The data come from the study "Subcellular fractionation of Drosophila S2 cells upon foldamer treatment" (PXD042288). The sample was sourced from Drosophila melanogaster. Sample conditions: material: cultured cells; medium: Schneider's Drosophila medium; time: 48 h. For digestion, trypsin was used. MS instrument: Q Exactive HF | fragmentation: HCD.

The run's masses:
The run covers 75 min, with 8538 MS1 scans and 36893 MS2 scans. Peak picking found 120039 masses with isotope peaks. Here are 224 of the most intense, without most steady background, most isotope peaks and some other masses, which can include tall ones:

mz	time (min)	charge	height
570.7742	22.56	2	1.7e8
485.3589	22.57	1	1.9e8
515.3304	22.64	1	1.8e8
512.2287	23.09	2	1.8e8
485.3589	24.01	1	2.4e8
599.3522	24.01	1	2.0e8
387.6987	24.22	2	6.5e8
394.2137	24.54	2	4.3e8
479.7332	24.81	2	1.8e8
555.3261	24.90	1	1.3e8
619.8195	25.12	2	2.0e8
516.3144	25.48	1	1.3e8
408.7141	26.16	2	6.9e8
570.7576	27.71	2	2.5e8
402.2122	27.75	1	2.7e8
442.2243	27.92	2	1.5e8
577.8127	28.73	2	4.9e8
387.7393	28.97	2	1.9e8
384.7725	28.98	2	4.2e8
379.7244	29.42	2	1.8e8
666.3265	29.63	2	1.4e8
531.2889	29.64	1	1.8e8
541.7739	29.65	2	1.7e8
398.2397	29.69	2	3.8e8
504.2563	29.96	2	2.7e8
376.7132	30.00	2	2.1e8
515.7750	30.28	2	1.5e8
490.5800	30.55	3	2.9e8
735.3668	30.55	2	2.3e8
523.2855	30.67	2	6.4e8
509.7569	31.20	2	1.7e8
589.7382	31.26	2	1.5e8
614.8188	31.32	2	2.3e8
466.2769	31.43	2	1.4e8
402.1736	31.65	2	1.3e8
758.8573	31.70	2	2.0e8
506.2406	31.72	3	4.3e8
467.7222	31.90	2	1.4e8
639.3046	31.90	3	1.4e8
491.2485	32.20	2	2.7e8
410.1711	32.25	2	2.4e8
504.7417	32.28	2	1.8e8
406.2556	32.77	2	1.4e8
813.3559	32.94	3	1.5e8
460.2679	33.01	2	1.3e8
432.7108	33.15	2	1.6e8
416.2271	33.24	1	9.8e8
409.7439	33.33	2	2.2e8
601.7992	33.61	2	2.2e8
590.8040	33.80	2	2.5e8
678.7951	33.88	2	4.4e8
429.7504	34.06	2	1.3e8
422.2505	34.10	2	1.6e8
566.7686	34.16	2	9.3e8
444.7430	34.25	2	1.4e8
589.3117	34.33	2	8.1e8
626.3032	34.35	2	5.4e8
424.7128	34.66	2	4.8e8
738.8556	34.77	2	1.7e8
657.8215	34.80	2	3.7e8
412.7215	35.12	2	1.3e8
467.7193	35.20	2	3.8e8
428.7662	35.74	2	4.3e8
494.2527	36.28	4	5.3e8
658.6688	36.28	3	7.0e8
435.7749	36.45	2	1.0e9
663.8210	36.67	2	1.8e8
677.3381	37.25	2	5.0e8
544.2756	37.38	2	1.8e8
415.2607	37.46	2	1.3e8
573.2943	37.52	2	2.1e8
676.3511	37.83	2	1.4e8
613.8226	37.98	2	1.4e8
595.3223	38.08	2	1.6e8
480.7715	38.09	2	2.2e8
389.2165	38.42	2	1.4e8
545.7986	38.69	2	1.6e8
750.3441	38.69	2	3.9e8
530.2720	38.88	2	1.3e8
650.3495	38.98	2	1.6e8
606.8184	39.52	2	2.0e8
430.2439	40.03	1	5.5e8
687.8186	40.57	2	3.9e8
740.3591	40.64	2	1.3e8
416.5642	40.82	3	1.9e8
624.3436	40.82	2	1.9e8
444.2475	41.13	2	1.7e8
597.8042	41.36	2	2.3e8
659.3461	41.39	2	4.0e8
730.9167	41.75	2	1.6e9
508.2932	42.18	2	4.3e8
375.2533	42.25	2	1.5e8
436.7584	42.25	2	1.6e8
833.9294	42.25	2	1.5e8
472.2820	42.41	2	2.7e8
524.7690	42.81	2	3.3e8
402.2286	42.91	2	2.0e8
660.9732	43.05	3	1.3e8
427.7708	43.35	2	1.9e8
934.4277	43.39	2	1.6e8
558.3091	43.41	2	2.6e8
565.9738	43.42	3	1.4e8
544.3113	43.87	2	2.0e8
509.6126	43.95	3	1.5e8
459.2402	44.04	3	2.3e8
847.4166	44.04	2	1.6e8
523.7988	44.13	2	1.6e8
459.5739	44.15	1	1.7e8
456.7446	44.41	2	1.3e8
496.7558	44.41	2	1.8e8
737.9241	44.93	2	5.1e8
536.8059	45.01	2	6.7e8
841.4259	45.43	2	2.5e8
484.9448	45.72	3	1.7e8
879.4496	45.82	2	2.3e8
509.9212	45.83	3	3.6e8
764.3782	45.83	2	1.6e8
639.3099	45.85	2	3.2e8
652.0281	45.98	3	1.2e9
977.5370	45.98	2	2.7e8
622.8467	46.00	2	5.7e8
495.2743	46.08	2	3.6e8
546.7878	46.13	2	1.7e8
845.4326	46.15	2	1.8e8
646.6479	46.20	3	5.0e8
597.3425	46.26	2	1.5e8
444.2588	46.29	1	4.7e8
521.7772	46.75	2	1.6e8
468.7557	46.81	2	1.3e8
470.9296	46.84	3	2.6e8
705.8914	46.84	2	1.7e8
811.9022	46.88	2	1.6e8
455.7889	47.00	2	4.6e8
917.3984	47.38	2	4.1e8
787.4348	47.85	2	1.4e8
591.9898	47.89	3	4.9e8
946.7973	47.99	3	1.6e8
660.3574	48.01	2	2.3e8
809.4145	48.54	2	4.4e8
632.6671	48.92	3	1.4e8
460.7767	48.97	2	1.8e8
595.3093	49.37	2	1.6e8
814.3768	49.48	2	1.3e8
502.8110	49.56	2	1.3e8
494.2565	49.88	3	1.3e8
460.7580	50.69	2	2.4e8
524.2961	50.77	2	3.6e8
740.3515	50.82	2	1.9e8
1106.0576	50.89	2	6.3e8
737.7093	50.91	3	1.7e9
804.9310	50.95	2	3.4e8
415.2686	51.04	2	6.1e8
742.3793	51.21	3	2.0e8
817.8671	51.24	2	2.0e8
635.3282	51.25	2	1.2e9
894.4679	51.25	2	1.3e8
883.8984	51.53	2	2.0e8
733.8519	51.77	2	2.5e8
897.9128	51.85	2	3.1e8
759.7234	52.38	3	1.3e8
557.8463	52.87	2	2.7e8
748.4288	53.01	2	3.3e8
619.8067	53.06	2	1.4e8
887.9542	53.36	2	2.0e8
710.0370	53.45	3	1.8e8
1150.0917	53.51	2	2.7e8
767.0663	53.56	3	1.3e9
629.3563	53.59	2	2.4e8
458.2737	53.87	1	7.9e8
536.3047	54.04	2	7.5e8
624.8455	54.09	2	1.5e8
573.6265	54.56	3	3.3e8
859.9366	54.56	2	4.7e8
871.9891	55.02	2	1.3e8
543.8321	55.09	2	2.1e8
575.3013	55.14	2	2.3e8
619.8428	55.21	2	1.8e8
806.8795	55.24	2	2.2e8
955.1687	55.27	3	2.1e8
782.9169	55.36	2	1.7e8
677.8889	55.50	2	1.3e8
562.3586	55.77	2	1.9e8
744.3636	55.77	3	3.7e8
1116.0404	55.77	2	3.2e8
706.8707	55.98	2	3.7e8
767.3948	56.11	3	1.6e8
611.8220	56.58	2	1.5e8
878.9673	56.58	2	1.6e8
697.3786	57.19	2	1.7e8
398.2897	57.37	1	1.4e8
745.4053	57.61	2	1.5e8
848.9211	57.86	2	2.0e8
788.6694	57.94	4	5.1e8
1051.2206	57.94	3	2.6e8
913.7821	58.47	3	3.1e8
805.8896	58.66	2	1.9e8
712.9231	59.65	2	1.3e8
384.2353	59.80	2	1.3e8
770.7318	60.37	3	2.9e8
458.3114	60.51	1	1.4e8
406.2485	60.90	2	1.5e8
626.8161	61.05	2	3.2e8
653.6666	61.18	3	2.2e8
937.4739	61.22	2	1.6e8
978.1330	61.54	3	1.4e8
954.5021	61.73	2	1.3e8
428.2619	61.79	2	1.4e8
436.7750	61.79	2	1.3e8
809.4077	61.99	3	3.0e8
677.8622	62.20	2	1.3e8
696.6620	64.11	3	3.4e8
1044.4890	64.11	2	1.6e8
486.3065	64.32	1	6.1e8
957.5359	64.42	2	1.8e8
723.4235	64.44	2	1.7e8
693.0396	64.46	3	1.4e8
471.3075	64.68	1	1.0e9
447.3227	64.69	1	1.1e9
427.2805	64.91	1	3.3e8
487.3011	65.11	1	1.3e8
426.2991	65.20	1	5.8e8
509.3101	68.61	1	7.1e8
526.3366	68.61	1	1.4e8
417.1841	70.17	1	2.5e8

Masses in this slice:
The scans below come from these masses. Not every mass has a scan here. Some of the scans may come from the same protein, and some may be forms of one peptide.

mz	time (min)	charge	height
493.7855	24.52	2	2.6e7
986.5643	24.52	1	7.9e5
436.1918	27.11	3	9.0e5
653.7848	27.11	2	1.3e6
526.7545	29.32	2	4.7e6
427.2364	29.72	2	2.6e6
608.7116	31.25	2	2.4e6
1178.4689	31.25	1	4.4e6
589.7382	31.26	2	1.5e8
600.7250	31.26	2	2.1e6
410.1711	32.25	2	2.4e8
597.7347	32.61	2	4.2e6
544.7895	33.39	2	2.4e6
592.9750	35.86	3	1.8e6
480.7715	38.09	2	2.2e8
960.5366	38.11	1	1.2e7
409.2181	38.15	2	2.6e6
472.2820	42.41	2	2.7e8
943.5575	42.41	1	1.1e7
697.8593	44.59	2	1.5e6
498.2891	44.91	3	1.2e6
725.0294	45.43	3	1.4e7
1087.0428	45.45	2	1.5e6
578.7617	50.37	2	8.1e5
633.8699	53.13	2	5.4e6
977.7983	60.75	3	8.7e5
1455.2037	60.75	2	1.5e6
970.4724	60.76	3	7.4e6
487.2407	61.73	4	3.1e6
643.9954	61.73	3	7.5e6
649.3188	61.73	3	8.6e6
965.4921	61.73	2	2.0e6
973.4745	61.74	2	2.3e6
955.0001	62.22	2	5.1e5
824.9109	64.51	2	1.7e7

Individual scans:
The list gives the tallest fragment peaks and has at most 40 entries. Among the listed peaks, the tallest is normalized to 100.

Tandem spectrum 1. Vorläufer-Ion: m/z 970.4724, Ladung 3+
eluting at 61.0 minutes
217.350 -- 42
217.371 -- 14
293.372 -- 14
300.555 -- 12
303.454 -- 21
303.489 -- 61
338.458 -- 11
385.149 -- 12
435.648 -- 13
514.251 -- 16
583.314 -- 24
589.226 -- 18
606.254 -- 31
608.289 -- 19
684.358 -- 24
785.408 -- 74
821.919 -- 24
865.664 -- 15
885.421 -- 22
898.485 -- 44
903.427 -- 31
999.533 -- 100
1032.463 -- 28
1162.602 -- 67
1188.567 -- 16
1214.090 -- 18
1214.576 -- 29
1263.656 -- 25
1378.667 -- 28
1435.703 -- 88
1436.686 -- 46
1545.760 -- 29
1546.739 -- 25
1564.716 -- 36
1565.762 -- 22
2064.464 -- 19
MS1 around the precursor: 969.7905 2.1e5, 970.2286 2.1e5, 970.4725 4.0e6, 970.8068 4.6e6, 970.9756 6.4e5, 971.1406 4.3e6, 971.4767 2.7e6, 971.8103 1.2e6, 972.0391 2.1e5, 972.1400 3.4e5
Peptide candidates:
1. M[+15.9949]GNSLSPTVEVTLEGDTYTLTTTSTFK (confidence 0.99)
Source protein: Fatty acid-binding protein, muscle (fabp, Q9VGM2)
Fragment matches: 583.314 is y5, 589.226 is b6-NH3, 606.254 is b6, 684.358 is y6, 785.408 is y7, 885.421 is b9-H2O, 898.485 is y8, 903.427 is b9, 999.533 is y9, 1032.463 is b10, 1162.602 is y10, 1214.576 is b12-H2O, 1263.656 is y11, 1378.667 is y12, 1435.703 is y13, 1546.739 is y14-H2O, 1564.716 is y14

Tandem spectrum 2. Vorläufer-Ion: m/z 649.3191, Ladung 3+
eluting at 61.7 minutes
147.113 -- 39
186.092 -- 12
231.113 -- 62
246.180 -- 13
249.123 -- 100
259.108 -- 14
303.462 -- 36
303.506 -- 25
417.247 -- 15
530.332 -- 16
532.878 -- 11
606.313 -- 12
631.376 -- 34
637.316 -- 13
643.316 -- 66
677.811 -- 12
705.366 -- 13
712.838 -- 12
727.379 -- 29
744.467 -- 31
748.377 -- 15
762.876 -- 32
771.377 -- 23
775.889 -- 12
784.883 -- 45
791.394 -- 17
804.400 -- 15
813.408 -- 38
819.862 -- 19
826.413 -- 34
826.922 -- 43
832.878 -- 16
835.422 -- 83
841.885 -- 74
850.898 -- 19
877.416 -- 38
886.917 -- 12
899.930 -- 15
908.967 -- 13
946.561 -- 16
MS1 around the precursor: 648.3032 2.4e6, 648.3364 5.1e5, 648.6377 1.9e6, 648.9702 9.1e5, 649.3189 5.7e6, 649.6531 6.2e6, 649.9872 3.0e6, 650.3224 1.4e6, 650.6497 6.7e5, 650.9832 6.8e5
Peptide candidates:
1. EFTDNELITTLTIGNVK with a calcium ion in place of two protons (+37.947 Da); the site is not settled (confidence 0.90)
Source protein: Fatty acid-binding protein, muscle (fabp, Q9VGM2)
Fragment matches: 147.113 is y1, 246.180 is y2, 249.123 is a2, 259.108 is b2-H2O, 417.247 is y4, 530.332 is y5, 631.376 is y6, 643.316 is p-H2O 3+, 727.379 is y13 2+, 744.467 is y7, 775.889 is y14-H2O 2+, 784.883 is y14 2+, 826.413 is y15-H2O 2+, 826.922 is y15-NH3 2+, 835.422 is y15 2+, 908.967 is y16 2+, 946.561 is y9

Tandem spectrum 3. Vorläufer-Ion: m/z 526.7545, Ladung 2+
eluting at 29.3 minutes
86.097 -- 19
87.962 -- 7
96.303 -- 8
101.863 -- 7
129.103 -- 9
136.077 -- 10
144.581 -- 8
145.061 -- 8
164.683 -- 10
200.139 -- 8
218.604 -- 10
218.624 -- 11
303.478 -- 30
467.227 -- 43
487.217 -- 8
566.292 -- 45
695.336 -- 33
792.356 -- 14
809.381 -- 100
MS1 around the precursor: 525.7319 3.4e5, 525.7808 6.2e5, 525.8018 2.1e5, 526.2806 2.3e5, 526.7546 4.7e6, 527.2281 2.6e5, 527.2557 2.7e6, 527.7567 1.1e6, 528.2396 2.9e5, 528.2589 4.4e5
Peptide candidates:
1. SGVNEVYER (confidence 0.99)
Source protein: Cytoplasmic dynein 1 intermediate chain (sw, Q24246)
Fragment matches: 136.077 is imm Y, 145.061 is b2, 467.227 is y3, 487.217 is b5, 566.292 is y4, 695.336 is y5, 792.356 is y6-NH3, 809.381 is y6

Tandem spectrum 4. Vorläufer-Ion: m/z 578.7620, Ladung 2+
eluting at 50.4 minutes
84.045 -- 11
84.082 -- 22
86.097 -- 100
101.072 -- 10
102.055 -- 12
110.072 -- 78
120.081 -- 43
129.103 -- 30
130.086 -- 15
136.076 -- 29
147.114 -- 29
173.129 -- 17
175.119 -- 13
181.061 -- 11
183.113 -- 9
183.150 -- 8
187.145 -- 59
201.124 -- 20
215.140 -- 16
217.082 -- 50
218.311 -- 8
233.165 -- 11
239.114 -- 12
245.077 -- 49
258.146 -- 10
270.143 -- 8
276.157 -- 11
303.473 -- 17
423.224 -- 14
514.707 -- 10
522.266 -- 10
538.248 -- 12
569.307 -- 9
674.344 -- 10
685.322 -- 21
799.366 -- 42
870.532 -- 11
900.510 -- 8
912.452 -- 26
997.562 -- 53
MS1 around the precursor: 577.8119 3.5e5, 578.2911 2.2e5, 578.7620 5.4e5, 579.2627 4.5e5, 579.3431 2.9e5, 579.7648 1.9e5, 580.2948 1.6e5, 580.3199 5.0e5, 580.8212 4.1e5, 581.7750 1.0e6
Peptide candidates:
1. DEINFDFEK (confidence 0.99)
Source protein: Glycerol-3-phosphate acyltransferase 4, isoform D (Gpat4, A0A0B4LGJ9)
Fragment matches: 84.045 is imm E-H2O, 84.082 is imm K-NH3, 86.097 is imm L/I, 102.055 is imm E, 120.081 is imm F, 129.103 is y1-H2O, 130.086 is y1-NH3, 147.114 is y1, 217.082 is a2, 245.077 is b2, 258.146 is y2-H2O, 276.157 is y2, 423.224 is y3, 538.248 is y4, 685.322 is y5, 799.366 is y6, 912.452 is y7

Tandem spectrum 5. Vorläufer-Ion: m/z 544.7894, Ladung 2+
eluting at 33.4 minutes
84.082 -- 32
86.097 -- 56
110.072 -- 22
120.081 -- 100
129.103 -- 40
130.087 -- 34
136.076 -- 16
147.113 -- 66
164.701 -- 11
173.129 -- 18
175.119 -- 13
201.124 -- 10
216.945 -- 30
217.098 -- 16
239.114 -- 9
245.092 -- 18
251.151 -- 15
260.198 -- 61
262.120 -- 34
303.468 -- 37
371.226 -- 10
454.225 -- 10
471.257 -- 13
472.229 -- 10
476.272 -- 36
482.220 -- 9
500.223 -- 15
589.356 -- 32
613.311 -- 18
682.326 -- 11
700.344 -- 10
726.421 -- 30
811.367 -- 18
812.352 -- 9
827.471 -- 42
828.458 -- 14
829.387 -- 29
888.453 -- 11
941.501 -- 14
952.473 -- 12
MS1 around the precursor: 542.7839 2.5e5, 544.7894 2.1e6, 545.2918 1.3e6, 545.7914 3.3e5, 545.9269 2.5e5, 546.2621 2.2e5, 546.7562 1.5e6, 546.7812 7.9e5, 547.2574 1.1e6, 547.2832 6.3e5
Peptide candidates:
1. FNTHLSEIK (confidence 0.99)
Source protein: Cytoplasmic dynein 1 intermediate chain (sw, Q24246)
Fragment matches: 84.082 is imm K-NH3, 86.097 is imm L/I, 110.072 is imm H, 120.081 is imm F, 129.103 is y1-H2O, 130.087 is y1-NH3, 147.113 is y1, 173.129 is LS-CO internal, 201.124 is LS internal, 239.114 is TH internal, 245.092 is b2-NH3, 251.151 is HL internal, 260.198 is y2, 262.120 is b2, 371.226 is y3-H2O, 471.257 is y8 2+, 472.229 is a4, 476.272 is y4, 482.220 is b4-H2O, 500.223 is b4, 589.356 is y5, 613.311 is b5, 682.326 is b6-H2O, 700.344 is b6, 726.421 is y6, 811.367 is b7-H2O, 812.352 is b7-NH3, 827.471 is y7, 829.387 is b7, 941.501 is y8

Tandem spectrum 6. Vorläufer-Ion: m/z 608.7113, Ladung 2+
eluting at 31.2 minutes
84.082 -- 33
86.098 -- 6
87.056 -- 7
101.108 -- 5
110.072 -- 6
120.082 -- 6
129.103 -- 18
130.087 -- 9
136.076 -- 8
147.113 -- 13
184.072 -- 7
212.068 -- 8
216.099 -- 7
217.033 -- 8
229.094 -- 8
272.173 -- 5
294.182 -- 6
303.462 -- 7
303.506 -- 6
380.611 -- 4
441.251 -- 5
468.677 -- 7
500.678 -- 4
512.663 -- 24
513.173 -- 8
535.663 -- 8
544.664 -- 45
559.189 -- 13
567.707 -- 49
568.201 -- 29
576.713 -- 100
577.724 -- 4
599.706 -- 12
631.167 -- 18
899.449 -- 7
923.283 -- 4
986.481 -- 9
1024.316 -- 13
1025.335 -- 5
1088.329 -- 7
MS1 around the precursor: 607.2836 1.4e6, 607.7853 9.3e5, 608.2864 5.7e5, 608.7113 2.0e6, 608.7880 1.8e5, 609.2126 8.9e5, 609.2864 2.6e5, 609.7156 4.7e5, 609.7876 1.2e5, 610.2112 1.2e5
Peptide candidates:
1. SENFDEYM[+15.9949]K, carrying a calcium ion in place of two protons (+37.947 Da) at an undetermined site (confidence 0.40)
Source protein: Fatty acid-binding protein, muscle (fabp, Q9VGM2), if the peptide is right
Fragment matches: 84.082 is imm K-NH3, 87.056 is imm N, 101.108 is imm K, 120.082 is imm F, 129.103 is y1-H2O, 130.087 is y1-NH3, 136.076 is imm Y, 147.113 is y1, 468.677 is y7-CH4SO 2+, 500.678 is y7 2+, 576.713 is p-CH4SO 2+, 599.706 is p-H2O 2+, 631.167 is b5, 923.283 is b7

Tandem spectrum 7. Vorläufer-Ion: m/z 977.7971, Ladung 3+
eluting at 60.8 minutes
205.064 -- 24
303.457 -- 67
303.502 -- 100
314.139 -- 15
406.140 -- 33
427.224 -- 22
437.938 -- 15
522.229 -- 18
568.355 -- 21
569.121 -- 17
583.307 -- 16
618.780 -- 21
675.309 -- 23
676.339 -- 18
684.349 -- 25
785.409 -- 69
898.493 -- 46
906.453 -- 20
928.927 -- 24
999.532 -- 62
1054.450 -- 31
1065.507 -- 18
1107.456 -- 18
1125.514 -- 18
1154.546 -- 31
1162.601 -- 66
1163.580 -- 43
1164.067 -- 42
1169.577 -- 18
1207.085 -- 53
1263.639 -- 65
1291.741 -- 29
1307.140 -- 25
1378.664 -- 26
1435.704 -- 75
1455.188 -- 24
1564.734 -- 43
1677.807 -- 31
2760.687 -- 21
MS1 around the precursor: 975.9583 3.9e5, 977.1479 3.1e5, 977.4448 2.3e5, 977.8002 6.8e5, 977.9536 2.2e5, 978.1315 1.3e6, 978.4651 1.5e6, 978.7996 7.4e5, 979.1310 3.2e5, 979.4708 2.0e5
Against scan 1, the neutral mass is about 21.97 Da heavier. Shared peaks include that scan's y7, y8, y9, y10, y11, y12, y13 and y14. Moved by the same mass: scan 1's b10 to 1054.450.
Peptide candidates:
1. M[+15.9949]GNSLSPTVEVTLEGDTYTLTTTSTFK plus a sodium ion in place of a proton (+21.982 Da), site not determined (confidence 0.90)
Source protein: Fatty acid-binding protein, muscle (fabp, Q9VGM2)
Fragment matches: 205.064 is b2, 406.140 is b4, 583.307 is y5, 684.349 is y6, 785.409 is y7, 898.493 is y8, 999.532 is y9, 1054.450 is b10, 1154.546 is y21-H2O 2+, 1162.601 is y10, 1163.580 is y21 2+, 1207.085 is y22 2+, 1263.639 is y11, 1307.140 is y24 2+, 1378.664 is y12, 1435.704 is y13, 1564.734 is y14, 1677.807 is y15

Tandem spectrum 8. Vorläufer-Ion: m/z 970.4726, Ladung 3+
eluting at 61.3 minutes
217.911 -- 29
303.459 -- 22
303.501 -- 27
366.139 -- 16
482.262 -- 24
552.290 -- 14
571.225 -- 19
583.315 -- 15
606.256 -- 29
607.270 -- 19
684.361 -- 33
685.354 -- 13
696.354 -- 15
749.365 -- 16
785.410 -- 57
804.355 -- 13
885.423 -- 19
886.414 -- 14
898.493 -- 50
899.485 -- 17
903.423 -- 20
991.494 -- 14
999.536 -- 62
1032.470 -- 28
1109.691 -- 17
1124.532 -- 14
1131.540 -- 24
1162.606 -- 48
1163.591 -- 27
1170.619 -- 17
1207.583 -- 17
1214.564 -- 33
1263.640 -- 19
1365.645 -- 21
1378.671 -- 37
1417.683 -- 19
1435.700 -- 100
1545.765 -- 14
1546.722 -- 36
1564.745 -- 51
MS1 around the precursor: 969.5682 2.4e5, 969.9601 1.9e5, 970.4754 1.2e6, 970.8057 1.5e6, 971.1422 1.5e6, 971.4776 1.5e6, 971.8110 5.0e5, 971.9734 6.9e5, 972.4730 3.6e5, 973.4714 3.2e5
Same precursor as scan 1 and at about the same time. Shared peaks include that scan's y7, y8, y9, y10, y11, y12, y13 and y14.
Peptide candidates:
1. M[+15.9949]GNSLSPTVEVTLEGDTYTLTTTSTFK (confidence 0.99)
Source protein: Fatty acid-binding protein, muscle (fabp, Q9VGM2)
Fragment matches: 482.262 is y4, 583.315 is y5, 606.256 is b6, 684.361 is y6, 785.410 is y7, 804.355 is b8, 885.423 is b9-H2O, 886.414 is b9-NH3, 898.493 is y8, 903.423 is b9, 999.536 is y9, 1032.470 is b10, 1131.540 is b11, 1162.606 is y10, 1214.564 is b12-H2O, 1263.640 is y11, 1378.671 is y12, 1417.683 is y13-H2O, 1435.700 is y13, 1546.722 is y14-H2O, 1564.745 is y14

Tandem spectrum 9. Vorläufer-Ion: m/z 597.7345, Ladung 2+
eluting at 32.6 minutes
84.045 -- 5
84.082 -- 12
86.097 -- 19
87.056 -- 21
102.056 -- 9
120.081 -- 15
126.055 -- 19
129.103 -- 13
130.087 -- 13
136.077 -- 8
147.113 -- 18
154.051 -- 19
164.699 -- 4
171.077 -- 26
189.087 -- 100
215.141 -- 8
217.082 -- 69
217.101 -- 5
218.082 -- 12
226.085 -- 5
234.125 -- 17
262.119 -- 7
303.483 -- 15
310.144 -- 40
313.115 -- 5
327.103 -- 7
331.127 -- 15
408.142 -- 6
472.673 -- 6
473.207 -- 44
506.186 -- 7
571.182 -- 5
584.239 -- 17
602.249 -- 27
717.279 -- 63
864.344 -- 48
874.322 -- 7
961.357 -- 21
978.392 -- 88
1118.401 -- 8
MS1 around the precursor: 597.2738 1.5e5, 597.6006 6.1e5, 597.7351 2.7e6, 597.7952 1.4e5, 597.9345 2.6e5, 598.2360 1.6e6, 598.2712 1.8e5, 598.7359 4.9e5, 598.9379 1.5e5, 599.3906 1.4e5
Peptide candidates:
1. SENFDEYM[+31.9898]K (confidence 0.90)
Source protein: Fatty acid-binding protein, muscle (fabp, Q9VGM2)
Fragment matches: 84.045 is imm E-H2O, 84.082 is imm K-NH3, 87.056 is imm N, 102.056 is imm E, 120.081 is imm F, 129.103 is y1-H2O, 130.087 is y1-NH3, 136.077 is imm Y, 147.113 is y1, 189.087 is a2, 217.082 is b2, 234.125 is NF-CO internal, 262.119 is NF internal, 310.144 is y2, 313.115 is b3-H2O, 327.103 is YM[+31.9898] internal, 331.127 is b3, 408.142 is DEY internal, 473.207 is y3, 506.186 is ENFD internal, 584.239 is y4-H2O, 602.249 is y4, 717.279 is y5, 864.344 is y6, 961.357 is y7-NH3, 978.392 is y7

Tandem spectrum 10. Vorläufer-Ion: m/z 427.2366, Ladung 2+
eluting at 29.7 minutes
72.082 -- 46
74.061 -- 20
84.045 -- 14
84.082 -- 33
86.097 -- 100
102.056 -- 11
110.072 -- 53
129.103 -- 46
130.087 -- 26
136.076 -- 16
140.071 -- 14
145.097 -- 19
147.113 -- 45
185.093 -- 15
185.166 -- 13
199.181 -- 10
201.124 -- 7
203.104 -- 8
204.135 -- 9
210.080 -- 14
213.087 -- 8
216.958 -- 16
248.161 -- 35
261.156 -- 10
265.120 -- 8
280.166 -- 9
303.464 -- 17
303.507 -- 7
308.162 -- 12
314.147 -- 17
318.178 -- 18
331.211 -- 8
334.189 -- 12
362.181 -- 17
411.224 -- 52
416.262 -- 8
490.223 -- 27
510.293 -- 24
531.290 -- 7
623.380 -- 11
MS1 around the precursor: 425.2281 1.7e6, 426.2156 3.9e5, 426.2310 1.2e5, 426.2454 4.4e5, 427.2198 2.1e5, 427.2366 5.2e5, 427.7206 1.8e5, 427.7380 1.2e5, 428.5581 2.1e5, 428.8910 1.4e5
Peptide candidates:
1. ETLVYTK (confidence 0.99)
Source protein: Cytoplasmic dynein 1 intermediate chain (sw, Q24246)
Fragment matches: 72.082 is imm V, 74.061 is imm T, 84.045 is imm E-H2O, 84.082 is imm K-NH3, 86.097 is imm L/I, 102.056 is a1, 129.103 is y1-H2O, 130.087 is y1-NH3, 136.076 is imm Y, 147.113 is y1, 203.104 is a2, 213.087 is b2-H2O, 248.161 is y2, 265.120 is YT internal, 411.224 is y3, 510.293 is y4, 623.380 is y5

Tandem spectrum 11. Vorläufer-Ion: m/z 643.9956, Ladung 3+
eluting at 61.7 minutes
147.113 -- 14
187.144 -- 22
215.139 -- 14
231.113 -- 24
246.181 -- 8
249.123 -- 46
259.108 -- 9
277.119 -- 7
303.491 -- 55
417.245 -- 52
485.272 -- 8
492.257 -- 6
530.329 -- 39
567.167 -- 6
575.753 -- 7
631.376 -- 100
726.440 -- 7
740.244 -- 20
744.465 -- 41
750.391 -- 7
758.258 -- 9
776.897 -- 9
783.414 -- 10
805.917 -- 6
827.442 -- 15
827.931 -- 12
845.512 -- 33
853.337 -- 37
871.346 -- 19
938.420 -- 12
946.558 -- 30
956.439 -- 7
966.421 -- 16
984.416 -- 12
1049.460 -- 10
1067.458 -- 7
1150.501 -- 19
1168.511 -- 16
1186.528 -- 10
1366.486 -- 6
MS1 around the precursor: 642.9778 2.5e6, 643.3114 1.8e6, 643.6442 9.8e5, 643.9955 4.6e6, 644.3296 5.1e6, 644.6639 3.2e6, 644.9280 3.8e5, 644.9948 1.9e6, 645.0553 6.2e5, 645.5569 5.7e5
Relative to scan 2, this peptide measures about 15.97 Da lighter. Shared peaks include that scan's y1, y2, y4, y5, y6, y7 and y9. Moved by the same mass, divided by the ion's charge: that scan's y15 2+ to 827.442.
Peptide candidates:
1. EFTDNELITTLTIGNVK and a sodium ion in place of a proton (+21.982 Da), position not fixed by the fragments (confidence 0.90)
Source protein: Fatty acid-binding protein, muscle (fabp, Q9VGM2)
Fragment matches: 147.113 is y1, 187.144 is IT-CO internal, 215.139 is IT internal, 246.181 is y2, 249.123 is a2, 259.108 is b2-H2O, 277.119 is b2, 417.245 is y4, 530.329 is y5, 631.376 is y6, 726.440 is y7-H2O, 740.244 is b6-H2O, 744.465 is y7, 758.258 is b6, 827.442 is y15 2+, 845.512 is y8, 853.337 is b7-H2O, 871.346 is b7, 946.558 is y9, 956.439 is a8, 966.421 is b8-H2O, 984.416 is b8, 1067.458 is b9-H2O, 1168.511 is b10-H2O, 1186.528 is b10

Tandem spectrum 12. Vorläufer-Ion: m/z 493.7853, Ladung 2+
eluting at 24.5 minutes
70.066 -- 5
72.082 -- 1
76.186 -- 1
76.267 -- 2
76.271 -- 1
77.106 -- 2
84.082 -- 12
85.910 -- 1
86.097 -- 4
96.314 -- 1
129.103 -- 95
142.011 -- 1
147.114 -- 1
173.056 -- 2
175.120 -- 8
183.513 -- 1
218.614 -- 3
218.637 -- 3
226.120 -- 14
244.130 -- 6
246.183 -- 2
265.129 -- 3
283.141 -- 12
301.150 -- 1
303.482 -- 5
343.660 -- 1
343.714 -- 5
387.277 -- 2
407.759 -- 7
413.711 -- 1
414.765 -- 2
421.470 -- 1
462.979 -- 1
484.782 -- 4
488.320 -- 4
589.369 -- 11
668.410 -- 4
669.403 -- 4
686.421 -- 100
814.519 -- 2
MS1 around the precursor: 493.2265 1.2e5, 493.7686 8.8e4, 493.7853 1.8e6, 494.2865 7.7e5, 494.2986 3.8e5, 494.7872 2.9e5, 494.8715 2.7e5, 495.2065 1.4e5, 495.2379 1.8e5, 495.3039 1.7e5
Peptide candidates:
1. GDKPTTIVR (confidence 0.99)
Source protein: Fatty acid-binding protein, muscle (fabp, Q9VGM2)
Fragment matches: 70.066 is imm P, 72.082 is imm V, 84.082 is imm K-NH3, 86.097 is imm L/I, 173.056 is b2, 175.120 is y1, 244.130 is DK internal, 283.141 is b3-H2O, 301.150 is b3, 343.714 is y6 2+, 387.277 is y3, 407.759 is y7 2+, 484.782 is p-H2O 2+, 488.320 is y4, 589.369 is y5, 668.410 is y6-H2O, 669.403 is y6-NH3, 686.421 is y6, 814.519 is y7

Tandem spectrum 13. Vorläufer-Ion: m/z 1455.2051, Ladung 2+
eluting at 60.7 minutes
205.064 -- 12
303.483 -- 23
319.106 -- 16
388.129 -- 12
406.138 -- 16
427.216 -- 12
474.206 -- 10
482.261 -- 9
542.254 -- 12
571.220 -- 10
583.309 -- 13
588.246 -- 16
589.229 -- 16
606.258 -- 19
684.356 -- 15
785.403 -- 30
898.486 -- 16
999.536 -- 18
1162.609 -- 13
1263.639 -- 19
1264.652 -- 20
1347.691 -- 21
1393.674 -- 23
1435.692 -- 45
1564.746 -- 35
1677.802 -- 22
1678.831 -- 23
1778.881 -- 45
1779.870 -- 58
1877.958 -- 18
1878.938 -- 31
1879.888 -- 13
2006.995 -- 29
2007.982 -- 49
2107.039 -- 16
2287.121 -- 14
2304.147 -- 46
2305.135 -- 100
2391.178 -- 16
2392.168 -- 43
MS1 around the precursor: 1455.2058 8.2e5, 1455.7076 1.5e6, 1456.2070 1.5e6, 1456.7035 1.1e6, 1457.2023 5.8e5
Same neutral mass as scan 1, at another charge and at about the same time. Shared peaks include that scan's y6, y7, y8, y9, y10, y11, y13 and y14.
Peptide candidates:
1. M[+15.9949]GNSLSPTVEVTLEGDTYTLTTTSTFK (confidence 0.99)
Source protein: Fatty acid-binding protein, muscle (fabp, Q9VGM2)
Fragment matches: 205.064 is b2, 319.106 is b3, 388.129 is b4-H2O, 406.138 is b4, 427.216 is PTVE internal, 482.261 is y4, 542.254 is b6-CH4SO, 583.309 is y5, 588.246 is b6-H2O, 589.229 is b6-NH3, 606.258 is b6, 684.356 is y6, 785.403 is y7, 898.486 is y8, 999.536 is y9, 1162.609 is y10, 1263.639 is y11, 1264.652 is y11 M+1, 1435.692 is y13, 1564.746 is y14, 1677.802 is y15, 1778.881 is y16, 1779.870 is y16 M+1, 1877.958 is y17, 2006.995 is y18, 2007.982 is y18 M+1, 2287.121 is y21-NH3, 2304.147 is y21, 2305.135 is y21 M+1, 2391.178 is y22, 2392.168 is y22 M+1

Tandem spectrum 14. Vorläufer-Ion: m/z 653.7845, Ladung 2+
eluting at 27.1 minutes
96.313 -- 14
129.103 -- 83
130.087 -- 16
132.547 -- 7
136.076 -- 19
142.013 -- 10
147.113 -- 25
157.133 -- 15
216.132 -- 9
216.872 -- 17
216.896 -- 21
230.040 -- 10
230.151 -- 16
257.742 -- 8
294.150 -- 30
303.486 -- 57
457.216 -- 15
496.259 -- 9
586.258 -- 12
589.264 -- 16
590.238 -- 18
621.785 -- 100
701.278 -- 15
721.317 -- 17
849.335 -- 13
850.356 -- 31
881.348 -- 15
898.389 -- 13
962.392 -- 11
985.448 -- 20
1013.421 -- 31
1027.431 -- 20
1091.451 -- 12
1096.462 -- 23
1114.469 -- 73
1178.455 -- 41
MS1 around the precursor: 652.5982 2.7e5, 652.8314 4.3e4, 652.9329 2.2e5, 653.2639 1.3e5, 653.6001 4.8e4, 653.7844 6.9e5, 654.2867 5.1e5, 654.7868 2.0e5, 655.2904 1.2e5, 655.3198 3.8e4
Peptide candidates:
1. KSENFDEYM[+15.9949]K (confidence 0.99)
Source protein: Fatty acid-binding protein, muscle (fabp, Q9VGM2)
Fragment matches: 129.103 is y1-H2O, 130.087 is y1-NH3, 136.076 is imm Y, 147.113 is y1, 216.132 is b2, 230.151 is y2-CH4SO, 294.150 is y2, 457.216 is y3, 586.258 is y4, 589.264 is b5-NH3, 621.785 is p-CH4SO 2+, 701.278 is y5, 721.317 is b6, 850.356 is b7, 898.389 is y7-CH4SO, 962.392 is y7, 1013.421 is b8, 1027.431 is y8-CH4SO, 1091.451 is y8, 1096.462 is b9-CH4SO, 1114.469 is y9-CH4SO, 1178.455 is y9

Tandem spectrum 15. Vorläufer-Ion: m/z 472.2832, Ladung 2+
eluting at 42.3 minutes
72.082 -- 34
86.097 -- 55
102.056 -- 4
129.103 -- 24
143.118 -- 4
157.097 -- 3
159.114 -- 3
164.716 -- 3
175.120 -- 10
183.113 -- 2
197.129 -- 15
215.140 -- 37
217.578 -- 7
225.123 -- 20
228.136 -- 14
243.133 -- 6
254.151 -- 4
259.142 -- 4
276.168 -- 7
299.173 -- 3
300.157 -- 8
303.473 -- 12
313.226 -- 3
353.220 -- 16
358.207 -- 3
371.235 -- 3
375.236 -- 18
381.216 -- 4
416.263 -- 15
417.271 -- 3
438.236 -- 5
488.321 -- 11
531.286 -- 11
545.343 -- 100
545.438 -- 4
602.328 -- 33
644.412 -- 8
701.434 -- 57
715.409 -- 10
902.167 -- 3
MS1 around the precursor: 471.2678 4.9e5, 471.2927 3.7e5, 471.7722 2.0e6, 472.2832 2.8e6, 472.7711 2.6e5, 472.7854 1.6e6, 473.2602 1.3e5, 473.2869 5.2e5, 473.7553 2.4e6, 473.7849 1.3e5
Peptide candidates:
1. ELGVGLVTR (confidence 0.99)
Source protein: Fatty acid-binding protein, muscle (fabp, Q9VGM2)
Fragment matches: 72.082 is imm V, 86.097 is imm L/I, 102.056 is a1, 129.103 is GV-CO internal, 157.097 is GV internal, 175.120 is y1, 215.140 is a2, 225.123 is b2-H2O, 243.133 is b2, 259.142 is y2-NH3, 276.168 is y2, 300.157 is b3, 358.207 is y3-NH3, 375.236 is y3, 381.216 is b4-H2O, 438.236 is b5-H2O, 488.321 is y4, 545.343 is y5, 644.412 is y6, 701.434 is y7

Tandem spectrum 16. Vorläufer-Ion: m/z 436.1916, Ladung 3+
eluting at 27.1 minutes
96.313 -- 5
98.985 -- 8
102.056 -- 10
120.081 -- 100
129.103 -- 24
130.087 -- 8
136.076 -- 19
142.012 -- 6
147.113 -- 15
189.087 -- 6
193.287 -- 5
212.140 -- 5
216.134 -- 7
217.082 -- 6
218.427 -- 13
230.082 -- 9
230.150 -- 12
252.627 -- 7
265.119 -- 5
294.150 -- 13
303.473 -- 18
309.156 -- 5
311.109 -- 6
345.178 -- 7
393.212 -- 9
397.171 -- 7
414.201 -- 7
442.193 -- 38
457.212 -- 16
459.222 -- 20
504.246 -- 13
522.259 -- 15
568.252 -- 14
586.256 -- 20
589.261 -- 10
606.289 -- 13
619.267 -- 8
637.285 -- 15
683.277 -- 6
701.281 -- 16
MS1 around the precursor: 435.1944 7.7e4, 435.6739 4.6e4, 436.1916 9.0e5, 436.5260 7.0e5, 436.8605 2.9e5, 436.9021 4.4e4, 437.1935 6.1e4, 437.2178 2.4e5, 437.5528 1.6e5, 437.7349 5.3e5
Same neutral mass as scan 14, in a different charge state and at about the same time. The peaks in common include scan 14's b2, y1, y2, y3, y4 and y5.
Peptide candidates:
1. KSENFDEYM[+15.9949]K (confidence 0.99)
Source protein: Fatty acid-binding protein, muscle (fabp, Q9VGM2)
Fragment matches: 102.056 is imm E, 120.081 is imm F, 129.103 is y1-H2O, 130.087 is y1-NH3, 136.076 is imm Y, 147.113 is y1, 189.087 is SE-CO internal, 216.134 is b2, 217.082 is SE internal, 230.150 is y2-CH4SO, 294.150 is y2, 311.109 is YM[+15.9949] internal, 345.178 is b3, 393.212 is y3-CH4SO, 442.193 is b4-NH3, 457.212 is y3, 459.222 is b4, 522.259 is y4-CH4SO, 586.256 is y4, 589.261 is b5-NH3, 606.289 is b5, 637.285 is y5-CH4SO, 683.277 is y5-H2O, 701.281 is y5

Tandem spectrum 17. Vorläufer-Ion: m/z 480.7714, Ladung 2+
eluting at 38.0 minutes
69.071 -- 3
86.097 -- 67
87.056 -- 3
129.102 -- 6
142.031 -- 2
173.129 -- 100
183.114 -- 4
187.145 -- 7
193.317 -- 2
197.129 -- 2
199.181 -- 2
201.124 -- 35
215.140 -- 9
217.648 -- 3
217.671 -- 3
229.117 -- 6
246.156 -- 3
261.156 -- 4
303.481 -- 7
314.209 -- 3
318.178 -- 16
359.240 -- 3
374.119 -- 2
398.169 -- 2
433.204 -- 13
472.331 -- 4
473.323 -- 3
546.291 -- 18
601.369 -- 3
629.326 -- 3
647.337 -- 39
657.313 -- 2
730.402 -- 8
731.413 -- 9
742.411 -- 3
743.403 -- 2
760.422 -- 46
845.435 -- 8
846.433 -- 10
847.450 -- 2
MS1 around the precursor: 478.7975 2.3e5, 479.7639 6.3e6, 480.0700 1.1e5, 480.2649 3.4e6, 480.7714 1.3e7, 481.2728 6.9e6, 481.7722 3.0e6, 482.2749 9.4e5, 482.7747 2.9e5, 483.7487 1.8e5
Peptide candidates:
1. SIITLDGNK (confidence 0.99)
Source protein: Fatty acid-binding protein, muscle (fabp, Q9VGM2)
Fragment matches: 86.097 is imm L/I, 87.056 is imm N, 129.102 is y1-H2O, 173.129 is a2, 183.114 is b2-H2O, 187.145 is IT-CO internal, 197.129 is IT-H2O internal, 201.124 is b2, 215.140 is IT internal, 229.117 is LD internal, 261.156 is y2, 314.209 is b3, 318.178 is y3, 433.204 is y4, 546.291 is y5, 629.326 is y6-H2O, 647.337 is y6, 742.411 is y7-H2O, 760.422 is y7

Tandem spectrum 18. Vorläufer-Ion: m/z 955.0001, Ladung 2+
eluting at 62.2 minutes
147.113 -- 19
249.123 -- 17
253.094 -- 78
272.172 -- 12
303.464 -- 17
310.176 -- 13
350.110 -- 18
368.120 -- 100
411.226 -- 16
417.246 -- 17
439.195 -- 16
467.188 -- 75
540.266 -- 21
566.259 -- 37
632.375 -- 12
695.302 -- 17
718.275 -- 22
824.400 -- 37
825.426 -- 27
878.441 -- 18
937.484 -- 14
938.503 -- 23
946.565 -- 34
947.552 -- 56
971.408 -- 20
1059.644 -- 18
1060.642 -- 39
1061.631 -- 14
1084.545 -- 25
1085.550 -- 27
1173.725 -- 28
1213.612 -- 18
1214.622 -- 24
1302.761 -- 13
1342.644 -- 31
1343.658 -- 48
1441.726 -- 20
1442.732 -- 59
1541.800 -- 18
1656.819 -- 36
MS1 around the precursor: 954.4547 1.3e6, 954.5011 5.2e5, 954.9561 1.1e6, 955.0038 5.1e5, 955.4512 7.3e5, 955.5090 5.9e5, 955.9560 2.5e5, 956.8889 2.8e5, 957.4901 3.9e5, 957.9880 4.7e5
Peptide candidates: none found

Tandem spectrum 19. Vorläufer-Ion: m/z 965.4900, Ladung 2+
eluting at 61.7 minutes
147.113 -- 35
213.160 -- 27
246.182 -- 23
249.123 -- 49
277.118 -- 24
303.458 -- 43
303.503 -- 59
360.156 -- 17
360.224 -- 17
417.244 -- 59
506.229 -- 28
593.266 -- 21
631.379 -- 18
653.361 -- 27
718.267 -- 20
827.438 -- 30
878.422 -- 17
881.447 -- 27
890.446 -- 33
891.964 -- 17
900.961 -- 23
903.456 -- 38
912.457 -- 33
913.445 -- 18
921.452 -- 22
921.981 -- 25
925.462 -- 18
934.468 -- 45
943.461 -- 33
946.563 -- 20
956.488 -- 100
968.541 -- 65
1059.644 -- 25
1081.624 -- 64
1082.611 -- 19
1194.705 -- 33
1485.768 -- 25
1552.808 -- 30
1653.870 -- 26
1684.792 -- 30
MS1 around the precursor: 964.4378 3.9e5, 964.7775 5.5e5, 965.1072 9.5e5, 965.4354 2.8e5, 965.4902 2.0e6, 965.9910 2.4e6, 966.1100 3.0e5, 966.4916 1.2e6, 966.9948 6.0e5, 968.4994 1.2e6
Same neutral mass as scan 11, in a different charge state and at about the same time. A modification may sit on another residue here, which would move the fragments between the two sites. Recurring here: scan 11's b2, y1, y2, y4, y6, y9 and y15 2+.
Peptide candidates:
1. EFTDNELITTLTIGNVK with a sodium ion in place of a proton (+21.982 Da) (unlocalised) (confidence 0.90)
Source protein: Fatty acid-binding protein, muscle (fabp, Q9VGM2)
Fragment matches: 147.113 is y1, 246.182 is y2, 249.123 is a2, 277.118 is b2, 360.156 is b3-H2O, 360.224 is y3, 417.244 is y4, 631.379 is y6, 827.438 is y15 2+, 891.964 is y16-H2O 2+, 900.961 is y16 2+, 946.563 is y9, 956.488 is p-H2O 2+, 1059.644 is y10, 1552.808 is y14, 1653.870 is y15, 1684.792 is b15

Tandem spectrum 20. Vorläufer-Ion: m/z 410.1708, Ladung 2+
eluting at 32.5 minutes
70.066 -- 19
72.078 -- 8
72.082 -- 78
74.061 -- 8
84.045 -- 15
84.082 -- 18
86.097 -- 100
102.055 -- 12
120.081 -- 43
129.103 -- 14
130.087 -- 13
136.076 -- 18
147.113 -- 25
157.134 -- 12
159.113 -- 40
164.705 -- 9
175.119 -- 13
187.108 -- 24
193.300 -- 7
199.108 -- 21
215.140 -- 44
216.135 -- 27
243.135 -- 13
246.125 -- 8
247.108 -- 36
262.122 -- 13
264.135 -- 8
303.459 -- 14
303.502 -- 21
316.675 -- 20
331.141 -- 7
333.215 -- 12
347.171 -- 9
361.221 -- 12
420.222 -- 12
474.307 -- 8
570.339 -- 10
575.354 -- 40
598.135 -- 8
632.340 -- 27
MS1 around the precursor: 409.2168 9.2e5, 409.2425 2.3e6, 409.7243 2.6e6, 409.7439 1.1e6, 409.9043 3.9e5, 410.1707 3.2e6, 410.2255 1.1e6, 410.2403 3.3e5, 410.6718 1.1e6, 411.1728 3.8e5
Peptide candidates: unassigned

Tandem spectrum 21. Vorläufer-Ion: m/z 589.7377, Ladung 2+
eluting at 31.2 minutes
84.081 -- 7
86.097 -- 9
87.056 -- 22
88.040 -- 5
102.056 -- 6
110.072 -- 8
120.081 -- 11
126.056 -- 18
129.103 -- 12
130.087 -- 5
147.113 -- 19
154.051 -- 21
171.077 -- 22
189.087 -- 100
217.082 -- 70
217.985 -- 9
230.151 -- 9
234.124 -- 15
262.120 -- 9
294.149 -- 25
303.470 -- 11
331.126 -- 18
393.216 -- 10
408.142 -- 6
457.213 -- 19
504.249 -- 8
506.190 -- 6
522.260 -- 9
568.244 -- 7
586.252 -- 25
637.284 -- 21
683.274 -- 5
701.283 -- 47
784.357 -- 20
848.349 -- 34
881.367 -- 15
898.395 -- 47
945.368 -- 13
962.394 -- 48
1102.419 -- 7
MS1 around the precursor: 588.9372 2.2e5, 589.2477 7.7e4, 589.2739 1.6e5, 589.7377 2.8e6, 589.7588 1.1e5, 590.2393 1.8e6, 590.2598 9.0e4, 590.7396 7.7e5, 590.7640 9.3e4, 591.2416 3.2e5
Against scan 16, the neutral mass is about 128.09 Da lighter. The peaks in common include that scan's y1, y2, y3, y4 and y5. Moved by the same mass: scan 16's b3 to 217.082 (b2 here), b4 to 331.126 (b3 here).
Peptide candidates:
1. SENFDEYM[+15.9949]K (confidence 0.99)
Source protein: Fatty acid-binding protein, muscle (fabp, Q9VGM2)
Fragment matches: 84.081 is imm K-NH3, 87.056 is imm N, 88.040 is imm D, 102.056 is imm E, 120.081 is imm F, 129.103 is y1-H2O, 130.087 is y1-NH3, 147.113 is y1, 189.087 is a2, 217.082 is b2, 230.151 is y2-CH4SO, 234.124 is NF-CO internal, 262.120 is NF internal, 294.149 is y2, 331.126 is b3, 393.216 is y3-CH4SO, 408.142 is DEY internal, 457.213 is y3, 506.190 is ENFD internal, 522.260 is y4-CH4SO, 568.244 is y4-H2O, 586.252 is y4, 637.284 is y5-CH4SO, 683.274 is y5-H2O, 701.283 is y5, 784.357 is y6-CH4SO, 848.349 is y6, 898.395 is y7-CH4SO, 945.368 is y7-NH3, 962.394 is y7

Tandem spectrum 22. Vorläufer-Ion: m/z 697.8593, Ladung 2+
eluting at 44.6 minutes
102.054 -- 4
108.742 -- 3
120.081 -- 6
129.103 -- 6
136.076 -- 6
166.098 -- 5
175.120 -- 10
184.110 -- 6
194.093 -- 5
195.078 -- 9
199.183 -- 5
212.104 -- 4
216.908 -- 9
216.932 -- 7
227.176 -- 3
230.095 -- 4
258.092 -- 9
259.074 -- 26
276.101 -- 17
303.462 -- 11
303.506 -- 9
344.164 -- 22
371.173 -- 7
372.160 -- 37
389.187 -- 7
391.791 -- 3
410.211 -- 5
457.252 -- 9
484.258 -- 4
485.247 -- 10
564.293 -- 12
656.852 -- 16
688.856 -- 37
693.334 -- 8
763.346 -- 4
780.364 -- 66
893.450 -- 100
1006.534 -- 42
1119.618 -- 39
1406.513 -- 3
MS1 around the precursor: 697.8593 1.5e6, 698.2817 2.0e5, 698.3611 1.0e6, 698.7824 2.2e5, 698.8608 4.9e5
Peptide candidates:
1. QM[+15.9949]IILSENFQR (confidence 0.99)
Source protein: Cytoplasmic dynein 1 intermediate chain (sw, Q24246)
Fragment matches: 102.054 is imm E, 120.081 is imm F, 175.120 is y1, 199.183 is II-CO internal, 212.104 is b2-CH4SO, 227.176 is II internal, 258.092 is b2-H2O, 259.074 is b2-NH3, 276.101 is b2, 371.173 is b3-H2O, 372.160 is b3-NH3, 389.187 is b3, 484.258 is b4-H2O, 485.247 is b4-NH3, 564.293 is y4, 688.856 is p-H2O 2+, 693.334 is y5, 763.346 is y6-NH3, 780.364 is y6, 893.450 is y7, 1006.534 is y8, 1119.618 is y9

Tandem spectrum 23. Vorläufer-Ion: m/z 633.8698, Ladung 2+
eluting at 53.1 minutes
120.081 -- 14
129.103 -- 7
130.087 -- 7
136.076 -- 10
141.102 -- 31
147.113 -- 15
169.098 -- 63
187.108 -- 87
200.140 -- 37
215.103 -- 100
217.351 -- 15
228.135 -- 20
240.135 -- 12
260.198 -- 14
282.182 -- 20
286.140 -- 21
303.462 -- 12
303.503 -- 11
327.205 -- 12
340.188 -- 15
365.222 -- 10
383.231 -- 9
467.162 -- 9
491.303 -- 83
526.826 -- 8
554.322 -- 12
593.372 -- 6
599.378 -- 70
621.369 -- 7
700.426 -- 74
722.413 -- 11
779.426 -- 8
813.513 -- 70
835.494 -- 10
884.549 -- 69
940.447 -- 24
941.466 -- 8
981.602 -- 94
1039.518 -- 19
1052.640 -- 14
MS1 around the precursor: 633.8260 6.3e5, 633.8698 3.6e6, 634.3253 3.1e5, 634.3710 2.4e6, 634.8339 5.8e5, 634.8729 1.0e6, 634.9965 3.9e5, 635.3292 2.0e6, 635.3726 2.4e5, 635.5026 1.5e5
Peptide candidates:
1. DVAPAITPLEIK (confidence 0.99)
Source protein: Cytoplasmic dynein 1 intermediate chain (sw, Q24246)
Fragment matches: 129.103 is y1-H2O, 130.087 is y1-NH3, 141.102 is AP-CO internal, 147.113 is y1, 169.098 is AP internal, 187.108 is a2, 215.103 is b2, 240.135 is APA internal, 260.198 is y2, 282.182 is PAI internal, 286.140 is b3, 340.188 is PLE internal, 383.231 is PAIT internal, 491.303 is y9 2+, 526.826 is y10 2+, 593.372 is PAITPL internal, 599.378 is y5, 700.426 is y6, 813.513 is y7, 884.549 is y8, 981.602 is y9, 1052.640 is y10

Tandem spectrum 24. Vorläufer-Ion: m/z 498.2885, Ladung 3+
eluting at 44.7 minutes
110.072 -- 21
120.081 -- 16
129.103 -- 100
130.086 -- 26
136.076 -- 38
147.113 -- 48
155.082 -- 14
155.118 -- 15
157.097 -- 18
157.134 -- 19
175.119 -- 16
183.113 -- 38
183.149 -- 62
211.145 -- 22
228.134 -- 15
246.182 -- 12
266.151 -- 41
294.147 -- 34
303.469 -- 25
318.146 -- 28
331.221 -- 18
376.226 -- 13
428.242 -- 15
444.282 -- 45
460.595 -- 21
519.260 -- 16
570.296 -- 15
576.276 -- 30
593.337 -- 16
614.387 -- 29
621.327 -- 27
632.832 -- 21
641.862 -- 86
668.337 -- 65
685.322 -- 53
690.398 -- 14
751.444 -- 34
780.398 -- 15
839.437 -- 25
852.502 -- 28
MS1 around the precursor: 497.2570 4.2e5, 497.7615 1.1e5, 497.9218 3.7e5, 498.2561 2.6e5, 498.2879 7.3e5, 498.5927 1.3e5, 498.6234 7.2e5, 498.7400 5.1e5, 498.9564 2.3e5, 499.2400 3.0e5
Peptide candidates:
1. LPPGYLTHGLPTVK (confidence 0.99)
Source protein: Cytoplasmic dynein 1 intermediate chain (sw, Q24246)
Fragment matches: 110.072 is imm H, 129.103 is y1-H2O, 130.086 is y1-NH3, 136.076 is imm Y, 147.113 is y1, 155.082 is PG internal, 183.149 is a2, 211.145 is b2, 246.182 is y2, 318.146 is PGY internal, 376.226 is y7 2+, 428.242 is y12 3+, 444.282 is y4, 460.595 is y13 3+, 593.337 is y11 2+, 614.387 is y6, 641.862 is y12 2+, 690.398 is y13 2+, 751.444 is y7, 852.502 is y8

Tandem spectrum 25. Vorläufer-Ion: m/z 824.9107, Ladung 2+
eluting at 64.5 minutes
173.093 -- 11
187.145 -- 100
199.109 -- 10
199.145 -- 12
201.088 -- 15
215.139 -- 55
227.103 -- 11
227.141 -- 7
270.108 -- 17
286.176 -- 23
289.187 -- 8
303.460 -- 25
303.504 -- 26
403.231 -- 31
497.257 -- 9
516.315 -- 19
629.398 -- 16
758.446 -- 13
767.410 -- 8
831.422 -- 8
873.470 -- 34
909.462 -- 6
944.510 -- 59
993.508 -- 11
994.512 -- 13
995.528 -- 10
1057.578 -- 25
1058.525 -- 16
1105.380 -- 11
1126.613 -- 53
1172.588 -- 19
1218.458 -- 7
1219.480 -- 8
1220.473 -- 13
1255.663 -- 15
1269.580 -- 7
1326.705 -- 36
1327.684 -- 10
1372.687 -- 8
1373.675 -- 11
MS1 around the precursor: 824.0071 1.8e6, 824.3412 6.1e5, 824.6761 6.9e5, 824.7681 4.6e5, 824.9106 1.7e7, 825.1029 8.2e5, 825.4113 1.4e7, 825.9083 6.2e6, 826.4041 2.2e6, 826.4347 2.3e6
Peptide candidates: no peptide assigned

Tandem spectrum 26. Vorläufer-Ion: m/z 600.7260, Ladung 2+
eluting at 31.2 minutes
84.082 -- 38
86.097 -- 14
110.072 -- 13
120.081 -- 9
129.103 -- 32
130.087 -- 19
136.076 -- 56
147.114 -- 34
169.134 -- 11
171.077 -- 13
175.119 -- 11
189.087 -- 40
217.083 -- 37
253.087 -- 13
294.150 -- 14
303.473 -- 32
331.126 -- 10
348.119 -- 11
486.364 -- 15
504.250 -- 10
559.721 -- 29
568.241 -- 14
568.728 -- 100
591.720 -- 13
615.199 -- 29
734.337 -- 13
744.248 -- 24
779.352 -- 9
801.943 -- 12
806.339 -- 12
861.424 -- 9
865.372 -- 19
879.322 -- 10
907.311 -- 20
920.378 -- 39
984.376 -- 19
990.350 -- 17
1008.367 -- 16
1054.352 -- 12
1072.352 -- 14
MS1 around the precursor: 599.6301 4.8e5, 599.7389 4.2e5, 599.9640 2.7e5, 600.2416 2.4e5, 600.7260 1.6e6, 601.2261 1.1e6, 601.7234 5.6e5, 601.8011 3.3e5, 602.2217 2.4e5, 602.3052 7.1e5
Compared with scan 21, the neutral mass is about 21.98 Da heavier. The peaks in common include scan 21's b2, b3, y1 and y2. Shifted by that mass: that scan's y7 to 984.376.
Peptide candidates:
1. SENFDEYM[+15.9949]K, carrying a sodium ion in place of a proton (+21.982 Da) at an undetermined site (confidence 0.90)
Source protein: Fatty acid-binding protein, muscle (fabp, Q9VGM2)
Fragment matches: 84.082 is imm K-NH3, 120.081 is imm F, 129.103 is y1-H2O, 130.087 is y1-NH3, 136.076 is imm Y, 147.114 is y1, 189.087 is a2, 217.083 is b2, 294.150 is y2, 331.126 is b3, 568.241 is y4-H2O, 568.728 is p-CH4SO 2+, 591.720 is p-H2O 2+, 615.199 is b5, 744.248 is b6, 806.339 is y6-CH4SO, 879.322 is a7, 907.311 is b7, 920.378 is y7-CH4SO, 984.376 is y7, 990.350 is b8-CH4SO, 1054.352 is b8

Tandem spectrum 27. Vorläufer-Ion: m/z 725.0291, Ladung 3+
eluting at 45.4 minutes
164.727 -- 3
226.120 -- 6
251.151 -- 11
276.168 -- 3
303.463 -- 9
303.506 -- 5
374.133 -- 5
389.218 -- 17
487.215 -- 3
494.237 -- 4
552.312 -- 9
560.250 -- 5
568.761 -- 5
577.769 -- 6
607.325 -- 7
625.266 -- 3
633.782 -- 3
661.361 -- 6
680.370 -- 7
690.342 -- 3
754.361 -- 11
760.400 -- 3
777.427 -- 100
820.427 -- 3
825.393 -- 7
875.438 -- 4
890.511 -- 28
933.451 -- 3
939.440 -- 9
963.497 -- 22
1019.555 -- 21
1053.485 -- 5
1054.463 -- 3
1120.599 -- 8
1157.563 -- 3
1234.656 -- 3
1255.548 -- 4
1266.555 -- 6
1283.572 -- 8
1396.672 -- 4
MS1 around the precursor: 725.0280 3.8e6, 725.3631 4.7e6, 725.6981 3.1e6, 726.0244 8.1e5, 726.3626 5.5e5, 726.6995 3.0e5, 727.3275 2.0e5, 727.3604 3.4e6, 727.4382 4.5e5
Peptide candidates:
1. LHENLM[+15.9949]ANNTELPQYLTR (confidence 0.99)
Source protein: Isoform A of V-type proton ATPase subunit C (Vha44, Q9V7N5-2)
Fragment matches: 226.120 is PQ internal, 251.151 is b2, 276.168 is y2, 389.218 is y6 2+, 494.237 is b4, 552.312 is y4, 568.761 is b10-H2O 2+, 577.769 is b10 2+, 607.325 is b5, 633.782 is b11-NH3 2+, 680.370 is y5, 754.361 is b6, 760.400 is y6-NH3, 777.427 is y6, 825.393 is b7, 875.438 is b8-CH4SO, 890.511 is y7, 939.440 is b8, 1019.555 is y8, 1053.485 is b9, 1120.599 is y9, 1234.656 is y10, 1266.555 is b11-NH3, 1283.572 is b11, 1396.672 is b12

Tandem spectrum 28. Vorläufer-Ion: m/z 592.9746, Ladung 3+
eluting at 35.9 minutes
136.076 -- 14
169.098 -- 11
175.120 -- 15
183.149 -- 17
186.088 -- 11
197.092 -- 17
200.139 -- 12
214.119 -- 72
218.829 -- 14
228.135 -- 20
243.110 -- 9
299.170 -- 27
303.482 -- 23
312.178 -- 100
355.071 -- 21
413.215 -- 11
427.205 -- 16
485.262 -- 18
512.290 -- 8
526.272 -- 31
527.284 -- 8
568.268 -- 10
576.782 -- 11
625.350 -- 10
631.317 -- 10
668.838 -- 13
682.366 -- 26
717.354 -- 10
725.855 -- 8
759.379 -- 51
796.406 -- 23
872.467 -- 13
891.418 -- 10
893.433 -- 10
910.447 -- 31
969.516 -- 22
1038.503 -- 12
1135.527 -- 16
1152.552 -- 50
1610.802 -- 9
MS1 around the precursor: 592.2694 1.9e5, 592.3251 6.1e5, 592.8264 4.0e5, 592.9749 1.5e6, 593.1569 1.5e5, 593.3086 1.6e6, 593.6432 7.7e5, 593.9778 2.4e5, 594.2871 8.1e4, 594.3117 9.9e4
Peptide candidates: unassigned

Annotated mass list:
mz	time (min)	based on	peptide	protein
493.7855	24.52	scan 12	GDKPTTIVR	fabp
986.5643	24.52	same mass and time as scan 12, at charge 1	GDKPTTIVR	fabp
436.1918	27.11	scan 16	KSENFDEYM[+15.9949]K	fabp
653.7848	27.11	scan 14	KSENFDEYM[+15.9949]K	fabp
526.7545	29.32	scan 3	SGVNEVYER	sw
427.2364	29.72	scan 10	ETLVYTK	sw
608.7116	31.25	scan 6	SENFDEYM[+15.9949]K and a calcium ion in place of two protons (+37.947 Da), position not fixed by the fragments (only a guess)	fabp, if the peptide is right
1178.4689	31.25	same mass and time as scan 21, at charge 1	SENFDEYM[+15.9949]K	fabp
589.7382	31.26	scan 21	SENFDEYM[+15.9949]K	fabp
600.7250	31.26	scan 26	SENFDEYM[+15.9949]K + a sodium ion in place of a proton (+21.982 Da) (site open)	fabp
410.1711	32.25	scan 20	not assigned	-
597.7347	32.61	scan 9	SENFDEYM[+31.9898]K	fabp
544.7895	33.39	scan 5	FNTHLSEIK	sw
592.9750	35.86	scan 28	not assigned	-
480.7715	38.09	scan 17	SIITLDGNK	fabp
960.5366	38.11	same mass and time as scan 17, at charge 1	SIITLDGNK	fabp
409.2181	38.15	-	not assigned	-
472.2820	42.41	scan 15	ELGVGLVTR	fabp
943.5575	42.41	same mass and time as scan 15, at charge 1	ELGVGLVTR	fabp
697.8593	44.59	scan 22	QM[+15.9949]IILSENFQR	sw
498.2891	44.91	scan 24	LPPGYLTHGLPTVK	sw
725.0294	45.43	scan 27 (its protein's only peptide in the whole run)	LHENLM[+15.9949]ANNTELPQYLTR	Vha44 (rests on one peptide)
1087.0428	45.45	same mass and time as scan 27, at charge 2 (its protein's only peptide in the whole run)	LHENLM[+15.9949]ANNTELPQYLTR	Vha44 (rests on one peptide)
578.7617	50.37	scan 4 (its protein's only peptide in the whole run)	DEINFDFEK	Gpat4 (rests on one peptide)
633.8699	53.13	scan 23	DVAPAITPLEIK	sw
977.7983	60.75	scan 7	M[+15.9949]GNSLSPTVEVTLEGDTYTLTTTSTFK + a sodium ion in place of a proton (+21.982 Da) (site open)	fabp
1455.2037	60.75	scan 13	M[+15.9949]GNSLSPTVEVTLEGDTYTLTTTSTFK	fabp
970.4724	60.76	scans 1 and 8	M[+15.9949]GNSLSPTVEVTLEGDTYTLTTTSTFK	fabp
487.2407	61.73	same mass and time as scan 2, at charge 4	EFTDNELITTLTIGNVK with a calcium ion in place of two protons (+37.947 Da); the site is not settled	fabp
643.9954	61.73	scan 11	EFTDNELITTLTIGNVK plus a sodium ion in place of a proton (+21.982 Da), site not determined	fabp
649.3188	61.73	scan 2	EFTDNELITTLTIGNVK and a calcium ion in place of two protons (+37.947 Da), position not fixed by the fragments	fabp
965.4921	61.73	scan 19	EFTDNELITTLTIGNVK plus a sodium ion in place of a proton (+21.982 Da), site not determined	fabp
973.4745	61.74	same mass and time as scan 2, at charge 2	EFTDNELITTLTIGNVK with a calcium ion in place of two protons (+37.947 Da); the site is not settled	fabp
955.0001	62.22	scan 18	not assigned	-
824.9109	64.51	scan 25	not assigned	-

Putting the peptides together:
- Scans 1, 2, 7, 8, 9, 11, 12, 13, 14, 15, 16, 17, 19, 21 and 26: 7 peptides of Fatty acid-binding protein, muscle (fabp, Q9VGM2). These scans cover residues 12-30, 32-58, 82-90 and 97-122 of its 130 residues. Scan 6 may belong here too.
- Scans 3, 5, 10, 22, 23 and 24: 6 peptides of Cytoplasmic dynein 1 intermediate chain (sw, Q24246). These scans cover residues 124-130, 205-230, 248-258, 500-508 and 648-656 of its 663 residues.